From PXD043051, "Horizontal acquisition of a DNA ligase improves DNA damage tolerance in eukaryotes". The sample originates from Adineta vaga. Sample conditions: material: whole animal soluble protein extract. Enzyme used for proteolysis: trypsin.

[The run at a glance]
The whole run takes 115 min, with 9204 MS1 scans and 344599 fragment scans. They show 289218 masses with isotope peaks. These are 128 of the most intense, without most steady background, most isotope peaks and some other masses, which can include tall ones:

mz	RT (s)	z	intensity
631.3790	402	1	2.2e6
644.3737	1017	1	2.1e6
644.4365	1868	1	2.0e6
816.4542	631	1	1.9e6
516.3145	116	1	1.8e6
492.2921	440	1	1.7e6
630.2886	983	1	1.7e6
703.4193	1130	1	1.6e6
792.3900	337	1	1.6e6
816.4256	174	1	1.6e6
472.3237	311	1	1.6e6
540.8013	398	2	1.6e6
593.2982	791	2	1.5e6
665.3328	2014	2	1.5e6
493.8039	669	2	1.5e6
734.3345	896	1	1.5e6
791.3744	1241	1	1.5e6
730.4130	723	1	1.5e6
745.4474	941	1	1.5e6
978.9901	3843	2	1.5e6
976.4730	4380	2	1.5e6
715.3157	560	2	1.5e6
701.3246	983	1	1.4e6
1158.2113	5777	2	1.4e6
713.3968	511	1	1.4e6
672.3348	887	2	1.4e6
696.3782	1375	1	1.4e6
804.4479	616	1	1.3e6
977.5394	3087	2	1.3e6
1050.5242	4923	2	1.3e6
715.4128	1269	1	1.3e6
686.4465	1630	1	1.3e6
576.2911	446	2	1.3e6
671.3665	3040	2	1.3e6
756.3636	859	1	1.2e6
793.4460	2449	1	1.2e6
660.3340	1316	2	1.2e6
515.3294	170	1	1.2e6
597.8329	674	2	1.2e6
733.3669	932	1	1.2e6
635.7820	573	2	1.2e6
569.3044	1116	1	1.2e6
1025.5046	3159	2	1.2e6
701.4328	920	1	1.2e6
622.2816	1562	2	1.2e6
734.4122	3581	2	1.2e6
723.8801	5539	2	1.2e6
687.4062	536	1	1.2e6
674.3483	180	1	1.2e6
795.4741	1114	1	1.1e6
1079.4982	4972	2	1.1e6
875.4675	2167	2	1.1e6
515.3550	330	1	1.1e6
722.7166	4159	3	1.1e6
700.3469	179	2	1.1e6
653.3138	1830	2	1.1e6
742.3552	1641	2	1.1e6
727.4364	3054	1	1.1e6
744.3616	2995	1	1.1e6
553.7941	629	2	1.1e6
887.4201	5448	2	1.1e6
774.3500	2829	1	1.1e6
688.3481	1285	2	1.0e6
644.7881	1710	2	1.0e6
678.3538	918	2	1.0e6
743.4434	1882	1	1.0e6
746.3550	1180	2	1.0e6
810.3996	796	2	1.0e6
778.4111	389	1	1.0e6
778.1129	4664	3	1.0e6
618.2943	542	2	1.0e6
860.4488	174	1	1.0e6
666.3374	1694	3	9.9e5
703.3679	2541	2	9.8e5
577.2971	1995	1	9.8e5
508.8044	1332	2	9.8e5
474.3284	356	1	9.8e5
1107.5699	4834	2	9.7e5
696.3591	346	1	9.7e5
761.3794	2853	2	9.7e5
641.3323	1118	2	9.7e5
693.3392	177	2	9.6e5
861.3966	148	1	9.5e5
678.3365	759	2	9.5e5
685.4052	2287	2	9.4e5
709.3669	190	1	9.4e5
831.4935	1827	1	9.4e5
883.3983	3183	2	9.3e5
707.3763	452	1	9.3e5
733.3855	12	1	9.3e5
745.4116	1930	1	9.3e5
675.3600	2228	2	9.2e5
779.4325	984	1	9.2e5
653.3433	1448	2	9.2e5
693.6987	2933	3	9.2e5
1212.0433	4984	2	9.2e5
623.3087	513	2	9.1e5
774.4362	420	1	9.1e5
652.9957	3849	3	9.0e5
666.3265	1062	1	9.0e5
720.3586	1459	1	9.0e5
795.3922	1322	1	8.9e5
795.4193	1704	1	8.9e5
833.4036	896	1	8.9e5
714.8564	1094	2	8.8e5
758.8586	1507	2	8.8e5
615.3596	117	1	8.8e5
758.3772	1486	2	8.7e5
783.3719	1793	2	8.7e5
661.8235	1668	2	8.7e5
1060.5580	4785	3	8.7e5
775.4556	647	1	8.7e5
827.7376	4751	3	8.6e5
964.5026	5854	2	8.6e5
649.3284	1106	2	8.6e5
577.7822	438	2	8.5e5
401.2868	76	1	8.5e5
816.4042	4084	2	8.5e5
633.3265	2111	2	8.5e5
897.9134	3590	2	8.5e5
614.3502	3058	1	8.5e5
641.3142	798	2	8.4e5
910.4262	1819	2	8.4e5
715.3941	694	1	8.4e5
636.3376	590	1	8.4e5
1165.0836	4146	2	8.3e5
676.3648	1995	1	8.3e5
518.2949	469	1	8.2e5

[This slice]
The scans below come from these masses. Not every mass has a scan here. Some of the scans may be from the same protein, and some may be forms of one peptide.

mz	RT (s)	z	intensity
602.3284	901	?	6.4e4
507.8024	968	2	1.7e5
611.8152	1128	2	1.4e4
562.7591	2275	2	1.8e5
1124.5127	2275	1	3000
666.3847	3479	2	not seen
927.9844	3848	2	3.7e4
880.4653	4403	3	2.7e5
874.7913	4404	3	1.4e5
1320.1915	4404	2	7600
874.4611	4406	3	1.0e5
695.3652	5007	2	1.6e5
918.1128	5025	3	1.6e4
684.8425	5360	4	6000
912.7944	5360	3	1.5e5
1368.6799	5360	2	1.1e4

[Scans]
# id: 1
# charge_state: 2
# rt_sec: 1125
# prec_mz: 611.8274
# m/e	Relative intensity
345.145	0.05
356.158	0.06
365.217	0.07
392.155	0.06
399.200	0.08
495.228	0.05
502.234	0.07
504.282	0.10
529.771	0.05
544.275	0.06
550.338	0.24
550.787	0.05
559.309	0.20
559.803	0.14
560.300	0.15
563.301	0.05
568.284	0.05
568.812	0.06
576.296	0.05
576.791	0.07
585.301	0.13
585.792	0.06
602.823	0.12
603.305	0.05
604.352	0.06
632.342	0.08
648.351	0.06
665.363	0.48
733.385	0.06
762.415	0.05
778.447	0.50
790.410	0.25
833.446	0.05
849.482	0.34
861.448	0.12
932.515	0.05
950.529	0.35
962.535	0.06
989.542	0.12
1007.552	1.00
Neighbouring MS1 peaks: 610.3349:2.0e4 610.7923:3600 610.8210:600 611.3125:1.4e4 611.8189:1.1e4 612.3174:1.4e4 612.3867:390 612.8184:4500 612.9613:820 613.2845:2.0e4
ID: SQGTALDK[+57.0215]FAK
Reliability: leaning
Protein: Malate dehydrogenase (EDS130_LOCUS16806, A0A814JJV1, Adineta ricciae), if the peptide is right
Matched peaks:
365.217	y(3)
550.338	y(4)
665.363	y(5)
778.447	y(6)
849.482	y(7)
950.529	y(8)
1007.552	y(9)
504.282	y(9)++
932.515	y(8)-H2O
989.542	y(9)-H2O
559.309	y(10)-H2O++
559.803	y(10)-NH3++
356.158	b(4)-H2O
529.771	b(10)-H2O++
602.823	parent-H2O++
603.305	parent-NH3++
560.300	y(10)-NH3++ isotope

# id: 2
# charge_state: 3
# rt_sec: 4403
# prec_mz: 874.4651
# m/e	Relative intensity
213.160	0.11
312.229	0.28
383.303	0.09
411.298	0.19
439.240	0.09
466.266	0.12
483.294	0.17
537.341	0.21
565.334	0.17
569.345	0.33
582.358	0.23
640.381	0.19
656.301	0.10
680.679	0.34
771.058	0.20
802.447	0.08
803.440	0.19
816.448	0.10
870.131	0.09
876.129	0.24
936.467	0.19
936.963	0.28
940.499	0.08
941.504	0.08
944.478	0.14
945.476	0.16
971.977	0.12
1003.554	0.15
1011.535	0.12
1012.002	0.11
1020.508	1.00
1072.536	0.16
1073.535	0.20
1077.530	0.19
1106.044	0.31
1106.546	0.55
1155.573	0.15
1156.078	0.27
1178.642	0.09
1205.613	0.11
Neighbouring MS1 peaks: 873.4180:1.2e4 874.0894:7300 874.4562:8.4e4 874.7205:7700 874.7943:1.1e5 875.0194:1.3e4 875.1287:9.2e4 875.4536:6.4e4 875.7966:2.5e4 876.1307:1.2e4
ID: VLVVGNPANT[-18.0106]NC[+57.0215]YILAHYAPSIPR
Reliability: leaning
Protein: Malate dehydrogenase (EDS130_LOCUS16806, A0A814JJV1, Adineta ricciae), if the peptide is right
Matched peaks:
569.345	y(5)
640.381	y(6)
803.440	y(7)
940.499	y(8)
1011.535	y(9)
936.467	y(16)++
971.977	y(17)++
1020.508	y(18)++
1077.530	y(19)++
1106.044	y(20)++
1155.573	y(21)++
213.160	b(2)
312.229	b(3)
411.298	b(4)
582.358	b(6)
1012.002	y(18)-NH3++
565.334	b(6)-NH3
383.303	a(4)
936.963	y(16)++ isotope
941.504	y(8) isotope
1106.546	y(20)++ isotope
1156.078	y(21)++ isotope

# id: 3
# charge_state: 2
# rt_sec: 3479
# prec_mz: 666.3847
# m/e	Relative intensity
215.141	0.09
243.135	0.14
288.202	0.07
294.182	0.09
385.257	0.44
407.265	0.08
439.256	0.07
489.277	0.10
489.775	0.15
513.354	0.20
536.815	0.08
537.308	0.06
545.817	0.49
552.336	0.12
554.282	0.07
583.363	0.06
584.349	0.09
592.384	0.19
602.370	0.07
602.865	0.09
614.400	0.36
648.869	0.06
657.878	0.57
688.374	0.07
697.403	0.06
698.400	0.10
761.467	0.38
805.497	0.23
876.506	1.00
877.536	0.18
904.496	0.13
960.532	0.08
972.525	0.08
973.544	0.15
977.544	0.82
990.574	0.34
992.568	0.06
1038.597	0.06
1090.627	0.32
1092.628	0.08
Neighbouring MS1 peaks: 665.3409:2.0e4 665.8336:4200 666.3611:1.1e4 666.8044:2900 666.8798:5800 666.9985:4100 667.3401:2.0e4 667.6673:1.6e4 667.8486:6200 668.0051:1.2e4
ID: DLLNANVK[+57.0215]IFK
Reliability: fairly confident
Protein: Malate dehydrogenase (EDS130_LOCUS16806, A0A814JJV1, Adineta ricciae)
Matched peaks:
294.182	y(2)
407.265	y(3)
592.384	y(4)
805.497	y(6)
990.574	y(8)
552.336	y(9)++
1038.597	b(9)
973.544	y(8)-NH3
657.878	parent-NH3++

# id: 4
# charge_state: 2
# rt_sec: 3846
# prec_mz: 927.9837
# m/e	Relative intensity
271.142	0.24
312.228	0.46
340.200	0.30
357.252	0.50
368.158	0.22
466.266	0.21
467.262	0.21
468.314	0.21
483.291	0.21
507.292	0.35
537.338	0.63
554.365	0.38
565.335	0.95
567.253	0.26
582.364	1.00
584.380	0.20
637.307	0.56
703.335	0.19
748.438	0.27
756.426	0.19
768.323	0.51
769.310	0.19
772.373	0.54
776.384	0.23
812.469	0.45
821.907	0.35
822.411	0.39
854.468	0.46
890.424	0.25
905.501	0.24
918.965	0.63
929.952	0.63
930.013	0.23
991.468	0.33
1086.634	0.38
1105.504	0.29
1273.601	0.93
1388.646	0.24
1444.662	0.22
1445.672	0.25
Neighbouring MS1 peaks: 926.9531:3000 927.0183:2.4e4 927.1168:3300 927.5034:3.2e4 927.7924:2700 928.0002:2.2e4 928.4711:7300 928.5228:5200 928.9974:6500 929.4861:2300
ID: VLVVGNPANTNC[+57.0215]YILAH
Reliability: confident
Protein: Malate dehydrogenase (EDS130_LOCUS16806, A0A814JJV1, Adineta ricciae)
Matched peaks:
340.200	y(3)
776.384	y(6)
890.424	y(7)
991.468	y(8)
1105.504	y(9)
1273.601	y(11)
637.307	y(11)++
1444.662	y(13)
772.373	y(14)++
821.907	y(15)++
312.228	b(3)
468.314	b(5)
582.364	b(6)
565.335	b(6)-NH3
554.365	a(6)
918.965	parent-H2O++
271.142	VGN internal
822.411	y(15)++ isotope
1445.672	y(13) isotope

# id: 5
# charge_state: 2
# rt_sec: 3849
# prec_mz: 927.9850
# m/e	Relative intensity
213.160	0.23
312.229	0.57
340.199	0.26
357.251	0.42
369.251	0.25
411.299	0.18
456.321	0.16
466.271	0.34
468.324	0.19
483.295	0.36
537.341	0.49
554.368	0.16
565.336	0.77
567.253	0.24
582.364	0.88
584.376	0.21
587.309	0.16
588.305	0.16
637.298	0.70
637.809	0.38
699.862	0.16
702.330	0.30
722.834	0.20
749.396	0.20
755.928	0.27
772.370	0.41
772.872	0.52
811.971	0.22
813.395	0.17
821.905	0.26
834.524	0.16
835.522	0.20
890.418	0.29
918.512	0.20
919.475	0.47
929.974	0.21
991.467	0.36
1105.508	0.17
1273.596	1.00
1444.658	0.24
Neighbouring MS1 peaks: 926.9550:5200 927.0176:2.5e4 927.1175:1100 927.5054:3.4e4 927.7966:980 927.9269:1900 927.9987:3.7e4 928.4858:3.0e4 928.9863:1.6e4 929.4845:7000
The same precursor as scan 4 and at about the same time. The peaks in common include that scan's y(7), y(8), y(9), y(11), y(11)++, y(13), y(14)++ and y(15)++.
ID: VLVVGNPANTNC[+57.0215]YILAH
Reliability: confident
Protein: Malate dehydrogenase (EDS130_LOCUS16806, A0A814JJV1, Adineta ricciae)
Matched peaks:
340.199	y(3)
890.418	y(7)
991.467	y(8)
1105.508	y(9)
1273.596	y(11)
637.298	y(11)++
1444.658	y(13)
722.834	y(13)++
772.370	y(14)++
821.905	y(15)++
213.160	b(2)
312.229	b(3)
411.299	b(4)
468.324	b(5)
582.364	b(6)
813.395	y(15)-NH3++
565.336	b(6)-NH3
554.368	a(6)
919.475	parent-NH3++
369.251	LVVG internal
772.872	y(14)++ isotope

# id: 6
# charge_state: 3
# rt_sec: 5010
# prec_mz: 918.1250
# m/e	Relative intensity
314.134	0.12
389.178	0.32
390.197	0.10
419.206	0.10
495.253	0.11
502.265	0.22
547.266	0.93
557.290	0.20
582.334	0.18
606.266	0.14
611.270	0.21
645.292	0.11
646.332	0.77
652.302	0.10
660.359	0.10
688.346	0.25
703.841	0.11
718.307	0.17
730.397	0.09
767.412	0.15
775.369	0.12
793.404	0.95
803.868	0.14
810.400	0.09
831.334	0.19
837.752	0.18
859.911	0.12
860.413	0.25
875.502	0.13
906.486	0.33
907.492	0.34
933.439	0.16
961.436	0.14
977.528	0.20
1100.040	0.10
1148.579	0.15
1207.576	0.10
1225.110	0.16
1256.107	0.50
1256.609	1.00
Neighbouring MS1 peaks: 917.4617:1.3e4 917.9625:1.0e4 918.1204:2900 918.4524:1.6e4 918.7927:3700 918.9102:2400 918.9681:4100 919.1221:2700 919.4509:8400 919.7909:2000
ID: GAIPTDSEETAFKDVDVALFVGAM[+15.9949]PR
Reliability: fairly confident
Protein: Malate dehydrogenase (EDS130_LOCUS16806, A0A814JJV1, Adineta ricciae)
Matched peaks:
419.206	y(3)
547.266	y(5)
646.332	y(6)
793.404	y(7)
906.486	y(8)
977.528	y(9)
767.412	y(14)++
1207.576	y(22)++
1256.107	y(23)++
582.334	y(6)-CH4SO
314.134	PTD internal
907.492	y(8) isotope
1256.609	y(23)++ isotope

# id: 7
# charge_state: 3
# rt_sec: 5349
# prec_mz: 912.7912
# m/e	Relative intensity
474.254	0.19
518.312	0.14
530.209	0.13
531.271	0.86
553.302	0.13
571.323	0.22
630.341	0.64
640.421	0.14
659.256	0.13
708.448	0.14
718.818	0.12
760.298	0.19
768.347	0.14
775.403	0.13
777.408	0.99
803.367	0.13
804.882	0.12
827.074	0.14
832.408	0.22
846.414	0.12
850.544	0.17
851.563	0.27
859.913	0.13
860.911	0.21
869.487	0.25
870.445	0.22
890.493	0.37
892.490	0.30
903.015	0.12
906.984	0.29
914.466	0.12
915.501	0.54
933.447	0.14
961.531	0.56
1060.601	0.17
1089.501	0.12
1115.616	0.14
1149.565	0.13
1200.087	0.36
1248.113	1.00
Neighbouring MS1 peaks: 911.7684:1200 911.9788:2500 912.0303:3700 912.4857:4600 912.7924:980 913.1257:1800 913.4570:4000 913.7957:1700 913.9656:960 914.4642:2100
Compared with scan 6, the neutral mass is about 16.00 Da lighter. Moved by the same mass: scan 6's y(5) to 531.271, y(6) to 630.341, y(7) to 777.408, y(8) to 890.493, y(9) to 961.531.
ID: GAIPTDSEETAFKDVDVALFVGAMPR
Reliability: fairly confident
Protein: Malate dehydrogenase (EDS130_LOCUS16806, A0A814JJV1, Adineta ricciae)
Matched peaks:
474.254	y(4)
531.271	y(5)
630.341	y(6)
777.408	y(7)
890.493	y(8)
961.531	y(9)
1060.601	y(10)
1248.113	y(23)++
832.408	y(23)+++
530.209	PTDSE internal
659.256	PTDSEE internal

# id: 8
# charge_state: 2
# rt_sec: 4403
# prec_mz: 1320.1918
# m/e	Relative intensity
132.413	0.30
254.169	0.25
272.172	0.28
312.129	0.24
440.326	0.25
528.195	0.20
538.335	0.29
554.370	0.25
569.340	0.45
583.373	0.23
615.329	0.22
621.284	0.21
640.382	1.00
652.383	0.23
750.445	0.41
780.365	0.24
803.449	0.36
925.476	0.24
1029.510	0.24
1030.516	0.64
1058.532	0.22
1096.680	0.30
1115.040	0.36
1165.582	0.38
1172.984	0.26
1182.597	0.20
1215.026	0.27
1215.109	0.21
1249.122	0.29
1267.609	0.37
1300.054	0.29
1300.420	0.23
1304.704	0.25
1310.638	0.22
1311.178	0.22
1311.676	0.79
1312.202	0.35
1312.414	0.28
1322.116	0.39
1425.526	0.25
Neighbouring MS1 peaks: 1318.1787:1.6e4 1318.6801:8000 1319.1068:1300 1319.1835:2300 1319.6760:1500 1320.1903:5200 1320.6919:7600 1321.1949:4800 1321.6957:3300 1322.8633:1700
ID: VLVVGNPANTNC[+57.0215]YILAHYAPSIPR
Reliability: fairly confident
Protein: Malate dehydrogenase (EDS130_LOCUS16806, A0A814JJV1, Adineta ricciae)
Matched peaks:
272.172	y(2)
569.340	y(5)
640.382	y(6)
803.449	y(7)
1029.510	y(18)++
1115.040	y(20)++
750.445	b(8)
1311.178	parent-H2O++
1311.676	parent-NH3++

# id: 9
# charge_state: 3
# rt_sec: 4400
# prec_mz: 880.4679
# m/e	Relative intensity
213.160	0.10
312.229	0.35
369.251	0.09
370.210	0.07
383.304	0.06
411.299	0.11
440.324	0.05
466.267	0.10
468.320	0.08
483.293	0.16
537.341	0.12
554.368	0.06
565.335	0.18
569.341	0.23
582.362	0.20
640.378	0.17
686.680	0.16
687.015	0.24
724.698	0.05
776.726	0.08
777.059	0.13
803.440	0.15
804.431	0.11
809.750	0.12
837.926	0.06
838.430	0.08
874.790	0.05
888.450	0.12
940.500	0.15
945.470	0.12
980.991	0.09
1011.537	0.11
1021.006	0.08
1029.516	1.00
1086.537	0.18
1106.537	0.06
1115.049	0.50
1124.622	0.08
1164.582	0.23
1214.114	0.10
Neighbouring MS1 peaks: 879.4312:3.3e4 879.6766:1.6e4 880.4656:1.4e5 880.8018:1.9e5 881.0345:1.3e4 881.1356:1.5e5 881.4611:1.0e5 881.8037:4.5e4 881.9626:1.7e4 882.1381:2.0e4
The same neutral mass as scan 8, in a different charge state and at about the same time. Shared peaks include that scan's y(5), y(6), y(7), y(18)++ and y(20)++.
ID: VLVVGNPANTNC[+57.0215]YILAHYAPSIPR
Reliability: confident
Protein: Malate dehydrogenase (EDS130_LOCUS16806, A0A814JJV1, Adineta ricciae)
Matched peaks:
569.341	y(5)
640.378	y(6)
803.440	y(7)
940.500	y(8)
1011.537	y(9)
1124.622	y(10)
837.926	y(14)++
888.450	y(15)++
945.470	y(16)++
980.991	y(17)++
1029.516	y(18)++
1086.537	y(19)++
1115.049	y(20)++
1164.582	y(21)++
776.726	y(21)+++
1214.114	y(22)++
809.750	y(22)+++
213.160	b(2)
312.229	b(3)
411.299	b(4)
468.320	b(5)
582.362	b(6)
1021.006	y(18)-NH3++
1106.537	y(20)-NH3++
565.335	b(6)-NH3
383.304	a(4)
440.324	a(5)
554.368	a(6)
874.790	parent-NH3+++
369.251	LVVG internal
370.210	VVGN internal
777.059	y(21)+++ isotope
838.430	y(14)++ isotope

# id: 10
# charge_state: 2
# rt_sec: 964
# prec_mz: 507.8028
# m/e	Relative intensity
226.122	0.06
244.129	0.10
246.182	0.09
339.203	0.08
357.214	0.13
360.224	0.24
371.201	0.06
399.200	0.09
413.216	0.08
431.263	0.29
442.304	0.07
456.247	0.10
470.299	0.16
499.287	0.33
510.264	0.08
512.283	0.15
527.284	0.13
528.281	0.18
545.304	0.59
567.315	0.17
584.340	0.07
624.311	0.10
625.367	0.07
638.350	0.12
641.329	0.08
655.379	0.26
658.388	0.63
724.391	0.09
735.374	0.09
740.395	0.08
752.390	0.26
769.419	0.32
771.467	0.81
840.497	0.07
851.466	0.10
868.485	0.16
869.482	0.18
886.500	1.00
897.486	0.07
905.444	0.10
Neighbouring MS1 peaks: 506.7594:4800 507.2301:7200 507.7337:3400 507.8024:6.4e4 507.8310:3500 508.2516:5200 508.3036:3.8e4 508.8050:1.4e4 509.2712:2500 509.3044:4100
ID: KDLLNANVK
Reliability: confident
Protein: Malate dehydrogenase (EDS130_LOCUS16806, A0A814JJV1, Adineta ricciae)
Matched peaks:
246.182	y(2)
360.224	y(3)
431.263	y(4)
545.304	y(5)
658.388	y(6)
771.467	y(7)
886.500	y(8)
244.129	b(2)
357.214	b(3)
470.299	b(4)
584.340	b(5)
655.379	b(6)
769.419	b(7)
868.485	b(8)
528.281	y(5)-NH3
869.482	y(8)-NH3
226.122	b(2)-H2O
339.203	b(3)-H2O
567.315	b(5)-NH3
638.350	b(6)-NH3
752.390	b(7)-NH3
851.466	b(8)-NH3
442.304	a(4)
840.497	a(8)
499.287	parent-NH3++
399.200	NANV internal
413.216	LNAN internal
456.247	DLLN internal

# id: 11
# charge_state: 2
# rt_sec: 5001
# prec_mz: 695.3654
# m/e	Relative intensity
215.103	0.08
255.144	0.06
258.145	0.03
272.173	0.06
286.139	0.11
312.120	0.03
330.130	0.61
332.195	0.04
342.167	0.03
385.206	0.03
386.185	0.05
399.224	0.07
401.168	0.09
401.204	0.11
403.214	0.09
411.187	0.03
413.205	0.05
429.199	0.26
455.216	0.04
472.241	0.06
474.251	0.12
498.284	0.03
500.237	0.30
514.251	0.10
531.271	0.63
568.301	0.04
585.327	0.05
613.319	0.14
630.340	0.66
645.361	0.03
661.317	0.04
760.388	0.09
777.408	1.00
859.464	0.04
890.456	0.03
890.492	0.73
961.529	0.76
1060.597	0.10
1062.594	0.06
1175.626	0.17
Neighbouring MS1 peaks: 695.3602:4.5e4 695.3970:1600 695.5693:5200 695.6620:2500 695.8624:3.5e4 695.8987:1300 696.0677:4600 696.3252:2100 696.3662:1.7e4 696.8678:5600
Relative to scan 7, this peptide measures about 1346.64 Da lighter. Recurring here: that scan's y(4), y(5), y(6), y(7), y(8), y(9) and y(10).
ID: DVDVALFVGAMPR
Reliability: confident
Protein: Malate dehydrogenase (EDS130_LOCUS16806, A0A814JJV1, Adineta ricciae)
Matched peaks:
272.173	y(2)
403.214	y(3)
474.251	y(4)
531.271	y(5)
630.340	y(6)
777.408	y(7)
890.492	y(8)
961.529	y(9)
1060.597	y(10)
1175.626	y(11)
215.103	b(2)
330.130	b(3)
429.199	b(4)
500.237	b(5)
613.319	b(6)
760.388	b(7)
859.464	b(8)
255.144	y(2)-NH3
386.185	y(3)-NH3
514.251	y(5)-NH3
312.120	b(3)-H2O
411.187	b(4)-H2O
401.204	a(4)
472.241	a(5)
585.327	a(6)
286.139	DVA internal
332.195	ALF internal
385.206	VDVA internal
399.224	DVAL internal

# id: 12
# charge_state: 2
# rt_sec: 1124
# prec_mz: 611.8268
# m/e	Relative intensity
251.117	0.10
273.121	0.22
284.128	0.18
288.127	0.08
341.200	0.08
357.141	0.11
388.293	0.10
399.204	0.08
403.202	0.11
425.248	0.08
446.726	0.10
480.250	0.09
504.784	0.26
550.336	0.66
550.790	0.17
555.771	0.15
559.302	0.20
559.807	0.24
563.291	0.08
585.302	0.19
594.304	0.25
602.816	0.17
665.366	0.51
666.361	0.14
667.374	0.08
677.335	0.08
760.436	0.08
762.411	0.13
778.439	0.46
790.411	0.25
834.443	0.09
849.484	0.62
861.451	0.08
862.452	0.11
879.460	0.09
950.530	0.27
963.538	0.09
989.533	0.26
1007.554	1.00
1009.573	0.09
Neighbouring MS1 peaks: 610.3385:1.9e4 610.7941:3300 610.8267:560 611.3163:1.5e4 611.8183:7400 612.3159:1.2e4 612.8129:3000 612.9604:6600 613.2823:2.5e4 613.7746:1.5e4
ID: SQGTALDK[+57.0215]FAK
Reliability: leaning
Protein: Malate dehydrogenase (EDS130_LOCUS16806, A0A814JJV1, Adineta ricciae), if the peptide is right
Matched peaks:
550.336	y(4)
665.366	y(5)
778.439	y(6)
849.484	y(7)
425.248	y(7)++
950.530	y(8)
1007.554	y(9)
273.121	b(3)
760.436	y(6)-H2O
989.533	y(9)-H2O
559.302	y(10)-H2O++
357.141	b(4)-NH3
602.816	parent-H2O++
559.807	y(10)-H2O++ isotope

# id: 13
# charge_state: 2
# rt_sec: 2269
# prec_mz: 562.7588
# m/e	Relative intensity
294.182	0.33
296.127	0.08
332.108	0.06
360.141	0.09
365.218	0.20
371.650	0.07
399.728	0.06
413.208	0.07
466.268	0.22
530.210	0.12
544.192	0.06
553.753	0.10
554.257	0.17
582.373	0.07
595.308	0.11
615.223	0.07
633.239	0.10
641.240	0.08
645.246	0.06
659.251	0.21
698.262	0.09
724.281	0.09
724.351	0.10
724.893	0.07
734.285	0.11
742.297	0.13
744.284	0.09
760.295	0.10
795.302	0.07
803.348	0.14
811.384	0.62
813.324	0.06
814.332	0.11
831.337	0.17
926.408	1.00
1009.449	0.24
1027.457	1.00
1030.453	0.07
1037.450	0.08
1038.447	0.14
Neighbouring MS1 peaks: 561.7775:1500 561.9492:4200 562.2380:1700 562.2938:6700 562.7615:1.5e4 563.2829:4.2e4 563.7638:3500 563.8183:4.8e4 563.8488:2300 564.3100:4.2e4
ID: PTDSEETAFK
Reliability: confident
Protein: Malate dehydrogenase (EDS130_LOCUS16806, A0A814JJV1, Adineta ricciae)
Matched peaks:
294.182	y(2)
365.218	y(3)
466.268	y(4)
595.308	y(5)
724.351	y(6)
811.384	y(7)
926.408	y(8)
1027.457	y(9)
530.210	b(5)
659.251	b(6)
760.295	b(7)
831.337	b(8)
1009.449	y(9)-H2O
296.127	b(3)-H2O
641.240	b(6)-H2O
813.324	b(8)-H2O
553.753	parent-H2O++
332.108	DSE internal
360.141	EET internal

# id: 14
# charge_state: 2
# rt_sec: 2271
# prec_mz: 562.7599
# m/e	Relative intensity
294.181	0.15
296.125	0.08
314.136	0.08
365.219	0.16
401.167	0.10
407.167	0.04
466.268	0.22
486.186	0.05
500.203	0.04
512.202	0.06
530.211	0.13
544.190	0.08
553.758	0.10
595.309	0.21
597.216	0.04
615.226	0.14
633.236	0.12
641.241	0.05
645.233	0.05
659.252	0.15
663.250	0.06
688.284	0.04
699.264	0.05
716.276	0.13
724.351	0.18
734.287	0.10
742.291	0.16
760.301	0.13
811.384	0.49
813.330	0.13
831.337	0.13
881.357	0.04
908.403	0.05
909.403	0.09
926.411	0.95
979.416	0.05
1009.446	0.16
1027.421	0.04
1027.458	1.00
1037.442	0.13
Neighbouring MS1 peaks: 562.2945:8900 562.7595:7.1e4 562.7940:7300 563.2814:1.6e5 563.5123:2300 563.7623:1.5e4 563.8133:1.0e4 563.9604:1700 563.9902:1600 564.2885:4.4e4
The same precursor as scan 13 and at about the same time. The peaks in common include scan 13's y(2), y(3), y(4), y(5), y(6), y(7), y(8) and y(9).
ID: PTDSEETAFK
Reliability: confident
Protein: Malate dehydrogenase (EDS130_LOCUS16806, A0A814JJV1, Adineta ricciae)
Matched peaks:
294.181	y(2)
365.219	y(3)
466.268	y(4)
595.309	y(5)
724.351	y(6)
811.384	y(7)
926.411	y(8)
1027.458	y(9)
314.136	b(3)
401.167	b(4)
530.211	b(5)
659.252	b(6)
760.301	b(7)
831.337	b(8)
908.403	y(8)-H2O
1009.446	y(9)-H2O
296.125	b(3)-H2O
512.202	b(5)-H2O
641.241	b(6)-H2O
742.291	b(7)-H2O
813.330	b(8)-H2O
553.758	parent-H2O++

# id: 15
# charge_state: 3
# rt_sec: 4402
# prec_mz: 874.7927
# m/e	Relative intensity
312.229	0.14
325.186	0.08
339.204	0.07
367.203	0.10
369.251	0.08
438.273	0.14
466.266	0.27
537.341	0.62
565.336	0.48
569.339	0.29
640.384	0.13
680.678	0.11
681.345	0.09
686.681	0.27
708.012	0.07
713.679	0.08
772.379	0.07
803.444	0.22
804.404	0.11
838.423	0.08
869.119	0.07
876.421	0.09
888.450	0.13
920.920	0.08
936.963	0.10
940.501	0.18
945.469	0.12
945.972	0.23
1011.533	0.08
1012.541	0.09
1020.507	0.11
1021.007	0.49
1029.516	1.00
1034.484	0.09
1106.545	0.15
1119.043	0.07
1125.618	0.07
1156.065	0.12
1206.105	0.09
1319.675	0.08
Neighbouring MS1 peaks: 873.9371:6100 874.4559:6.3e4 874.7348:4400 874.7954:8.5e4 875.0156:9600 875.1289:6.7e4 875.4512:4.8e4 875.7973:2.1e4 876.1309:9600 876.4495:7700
ID: VLVVGN[-17.0265]PANTNC[+57.0215]YILAHYAPSIPR
Reliability: doubtful
Other contenders: VLVVGNPAN[-17.0265]TNC[+57.0215]YILAHYAPSIPR - doubtful
Protein: Malate dehydrogenase (EDS130_LOCUS16806, A0A814JJV1, Adineta ricciae), if the peptide is right
Matched peaks (top candidate):
569.339	y(5)
640.384	y(6)
803.444	y(7)
940.501	y(8)
1011.533	y(9)
888.450	y(15)++
945.469	y(16)++
1029.516	y(18)++
1106.545	y(20)++
1156.065	y(21)++
312.229	b(3)
565.336	b(6)
772.379	y(13)-NH3++
936.963	y(16)-NH3++
1020.507	y(18)-H2O++
1021.007	y(18)-NH3++
537.341	a(6)
869.119	parent-NH3+++
369.251	LVVG internal
945.972	y(16)++ isotope
1012.541	y(9) isotope

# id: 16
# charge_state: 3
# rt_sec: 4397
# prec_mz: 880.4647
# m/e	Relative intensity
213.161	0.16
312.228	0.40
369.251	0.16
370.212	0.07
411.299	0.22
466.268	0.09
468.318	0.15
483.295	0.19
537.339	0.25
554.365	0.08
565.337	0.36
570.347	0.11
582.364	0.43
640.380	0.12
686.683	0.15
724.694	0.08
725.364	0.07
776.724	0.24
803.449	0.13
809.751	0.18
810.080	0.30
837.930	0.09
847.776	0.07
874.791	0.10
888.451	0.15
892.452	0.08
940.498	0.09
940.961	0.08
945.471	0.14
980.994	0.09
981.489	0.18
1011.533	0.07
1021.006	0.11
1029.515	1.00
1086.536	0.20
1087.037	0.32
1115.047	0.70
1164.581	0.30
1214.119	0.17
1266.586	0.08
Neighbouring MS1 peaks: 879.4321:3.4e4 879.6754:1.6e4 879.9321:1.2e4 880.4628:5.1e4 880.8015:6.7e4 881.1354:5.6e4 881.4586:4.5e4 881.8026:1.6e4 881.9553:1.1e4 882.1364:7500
Same neutral mass as scan 8, at another charge and at about the same time. The peaks in common include that scan's y(6), y(7), y(18)++ and y(20)++.
ID: VLVVGNPANTNC[+57.0215]YILAHYAPSIPR
Reliability: confident
Protein: Malate dehydrogenase (EDS130_LOCUS16806, A0A814JJV1, Adineta ricciae)
Matched peaks:
640.380	y(6)
803.449	y(7)
940.498	y(8)
1011.533	y(9)
837.930	y(14)++
888.451	y(15)++
945.471	y(16)++
980.994	y(17)++
1029.515	y(18)++
1086.536	y(19)++
1115.047	y(20)++
1164.581	y(21)++
776.724	y(21)+++
1214.119	y(22)++
809.751	y(22)+++
213.161	b(2)
312.228	b(3)
411.299	b(4)
468.318	b(5)
582.364	b(6)
1021.006	y(18)-NH3++
565.337	b(6)-NH3
554.365	a(6)
874.791	parent-NH3+++
369.251	LVVG internal
370.212	VVGN internal
810.080	y(22)+++ isotope
981.489	y(17)++ isotope
1087.037	y(19)++ isotope

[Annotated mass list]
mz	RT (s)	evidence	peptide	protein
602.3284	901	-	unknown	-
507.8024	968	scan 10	KDLLNANVK	Malate dehydrogenase (A0A814JJV1)
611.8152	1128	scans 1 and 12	SQGTALDK[+57.0215]FAK (uncertain)	Malate dehydrogenase (A0A814JJV1), if the peptide is right
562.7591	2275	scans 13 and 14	PTDSEETAFK	Malate dehydrogenase (A0A814JJV1)
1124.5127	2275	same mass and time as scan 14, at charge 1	PTDSEETAFK	Malate dehydrogenase (A0A814JJV1)
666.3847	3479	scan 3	DLLNANVK[+57.0215]IFK	Malate dehydrogenase (A0A814JJV1)
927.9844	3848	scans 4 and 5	VLVVGNPANTNC[+57.0215]YILAH	Malate dehydrogenase (A0A814JJV1)
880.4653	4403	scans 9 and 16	VLVVGNPANTNC[+57.0215]YILAHYAPSIPR	Malate dehydrogenase (A0A814JJV1)
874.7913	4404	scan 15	VLVVGN[-17.0265]PANTNC[+57.0215]YILAHYAPSIPR (only a guess)	Malate dehydrogenase (A0A814JJV1), if the peptide is right
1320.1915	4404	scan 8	VLVVGNPANTNC[+57.0215]YILAHYAPSIPR	Malate dehydrogenase (A0A814JJV1)
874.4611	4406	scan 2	VLVVGNPANT[-18.0106]NC[+57.0215]YILAHYAPSIPR (uncertain)	Malate dehydrogenase (A0A814JJV1), if the peptide is right
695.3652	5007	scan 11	DVDVALFVGAMPR	Malate dehydrogenase (A0A814JJV1)
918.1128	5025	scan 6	GAIPTDSEETAFKDVDVALFVGAM[+15.9949]PR	Malate dehydrogenase (A0A814JJV1)
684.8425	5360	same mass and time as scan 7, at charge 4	GAIPTDSEETAFKDVDVALFVGAMPR	Malate dehydrogenase (A0A814JJV1)
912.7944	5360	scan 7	GAIPTDSEETAFKDVDVALFVGAMPR	Malate dehydrogenase (A0A814JJV1)
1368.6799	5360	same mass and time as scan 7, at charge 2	GAIPTDSEETAFKDVDVALFVGAMPR	Malate dehydrogenase (A0A814JJV1)

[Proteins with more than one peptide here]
- Scans 3, 4, 5, 6, 7, 8, 9, 10, 11, 13, 14 and 16: 7 peptides of Malate dehydrogenase (EDS130_LOCUS16806, A0A814JJV1, Adineta ricciae). These scans cover residues 72-97, 104-115 and 131-154 of its 338 residues. Scans 1, 2, 12 and 15 may belong here too.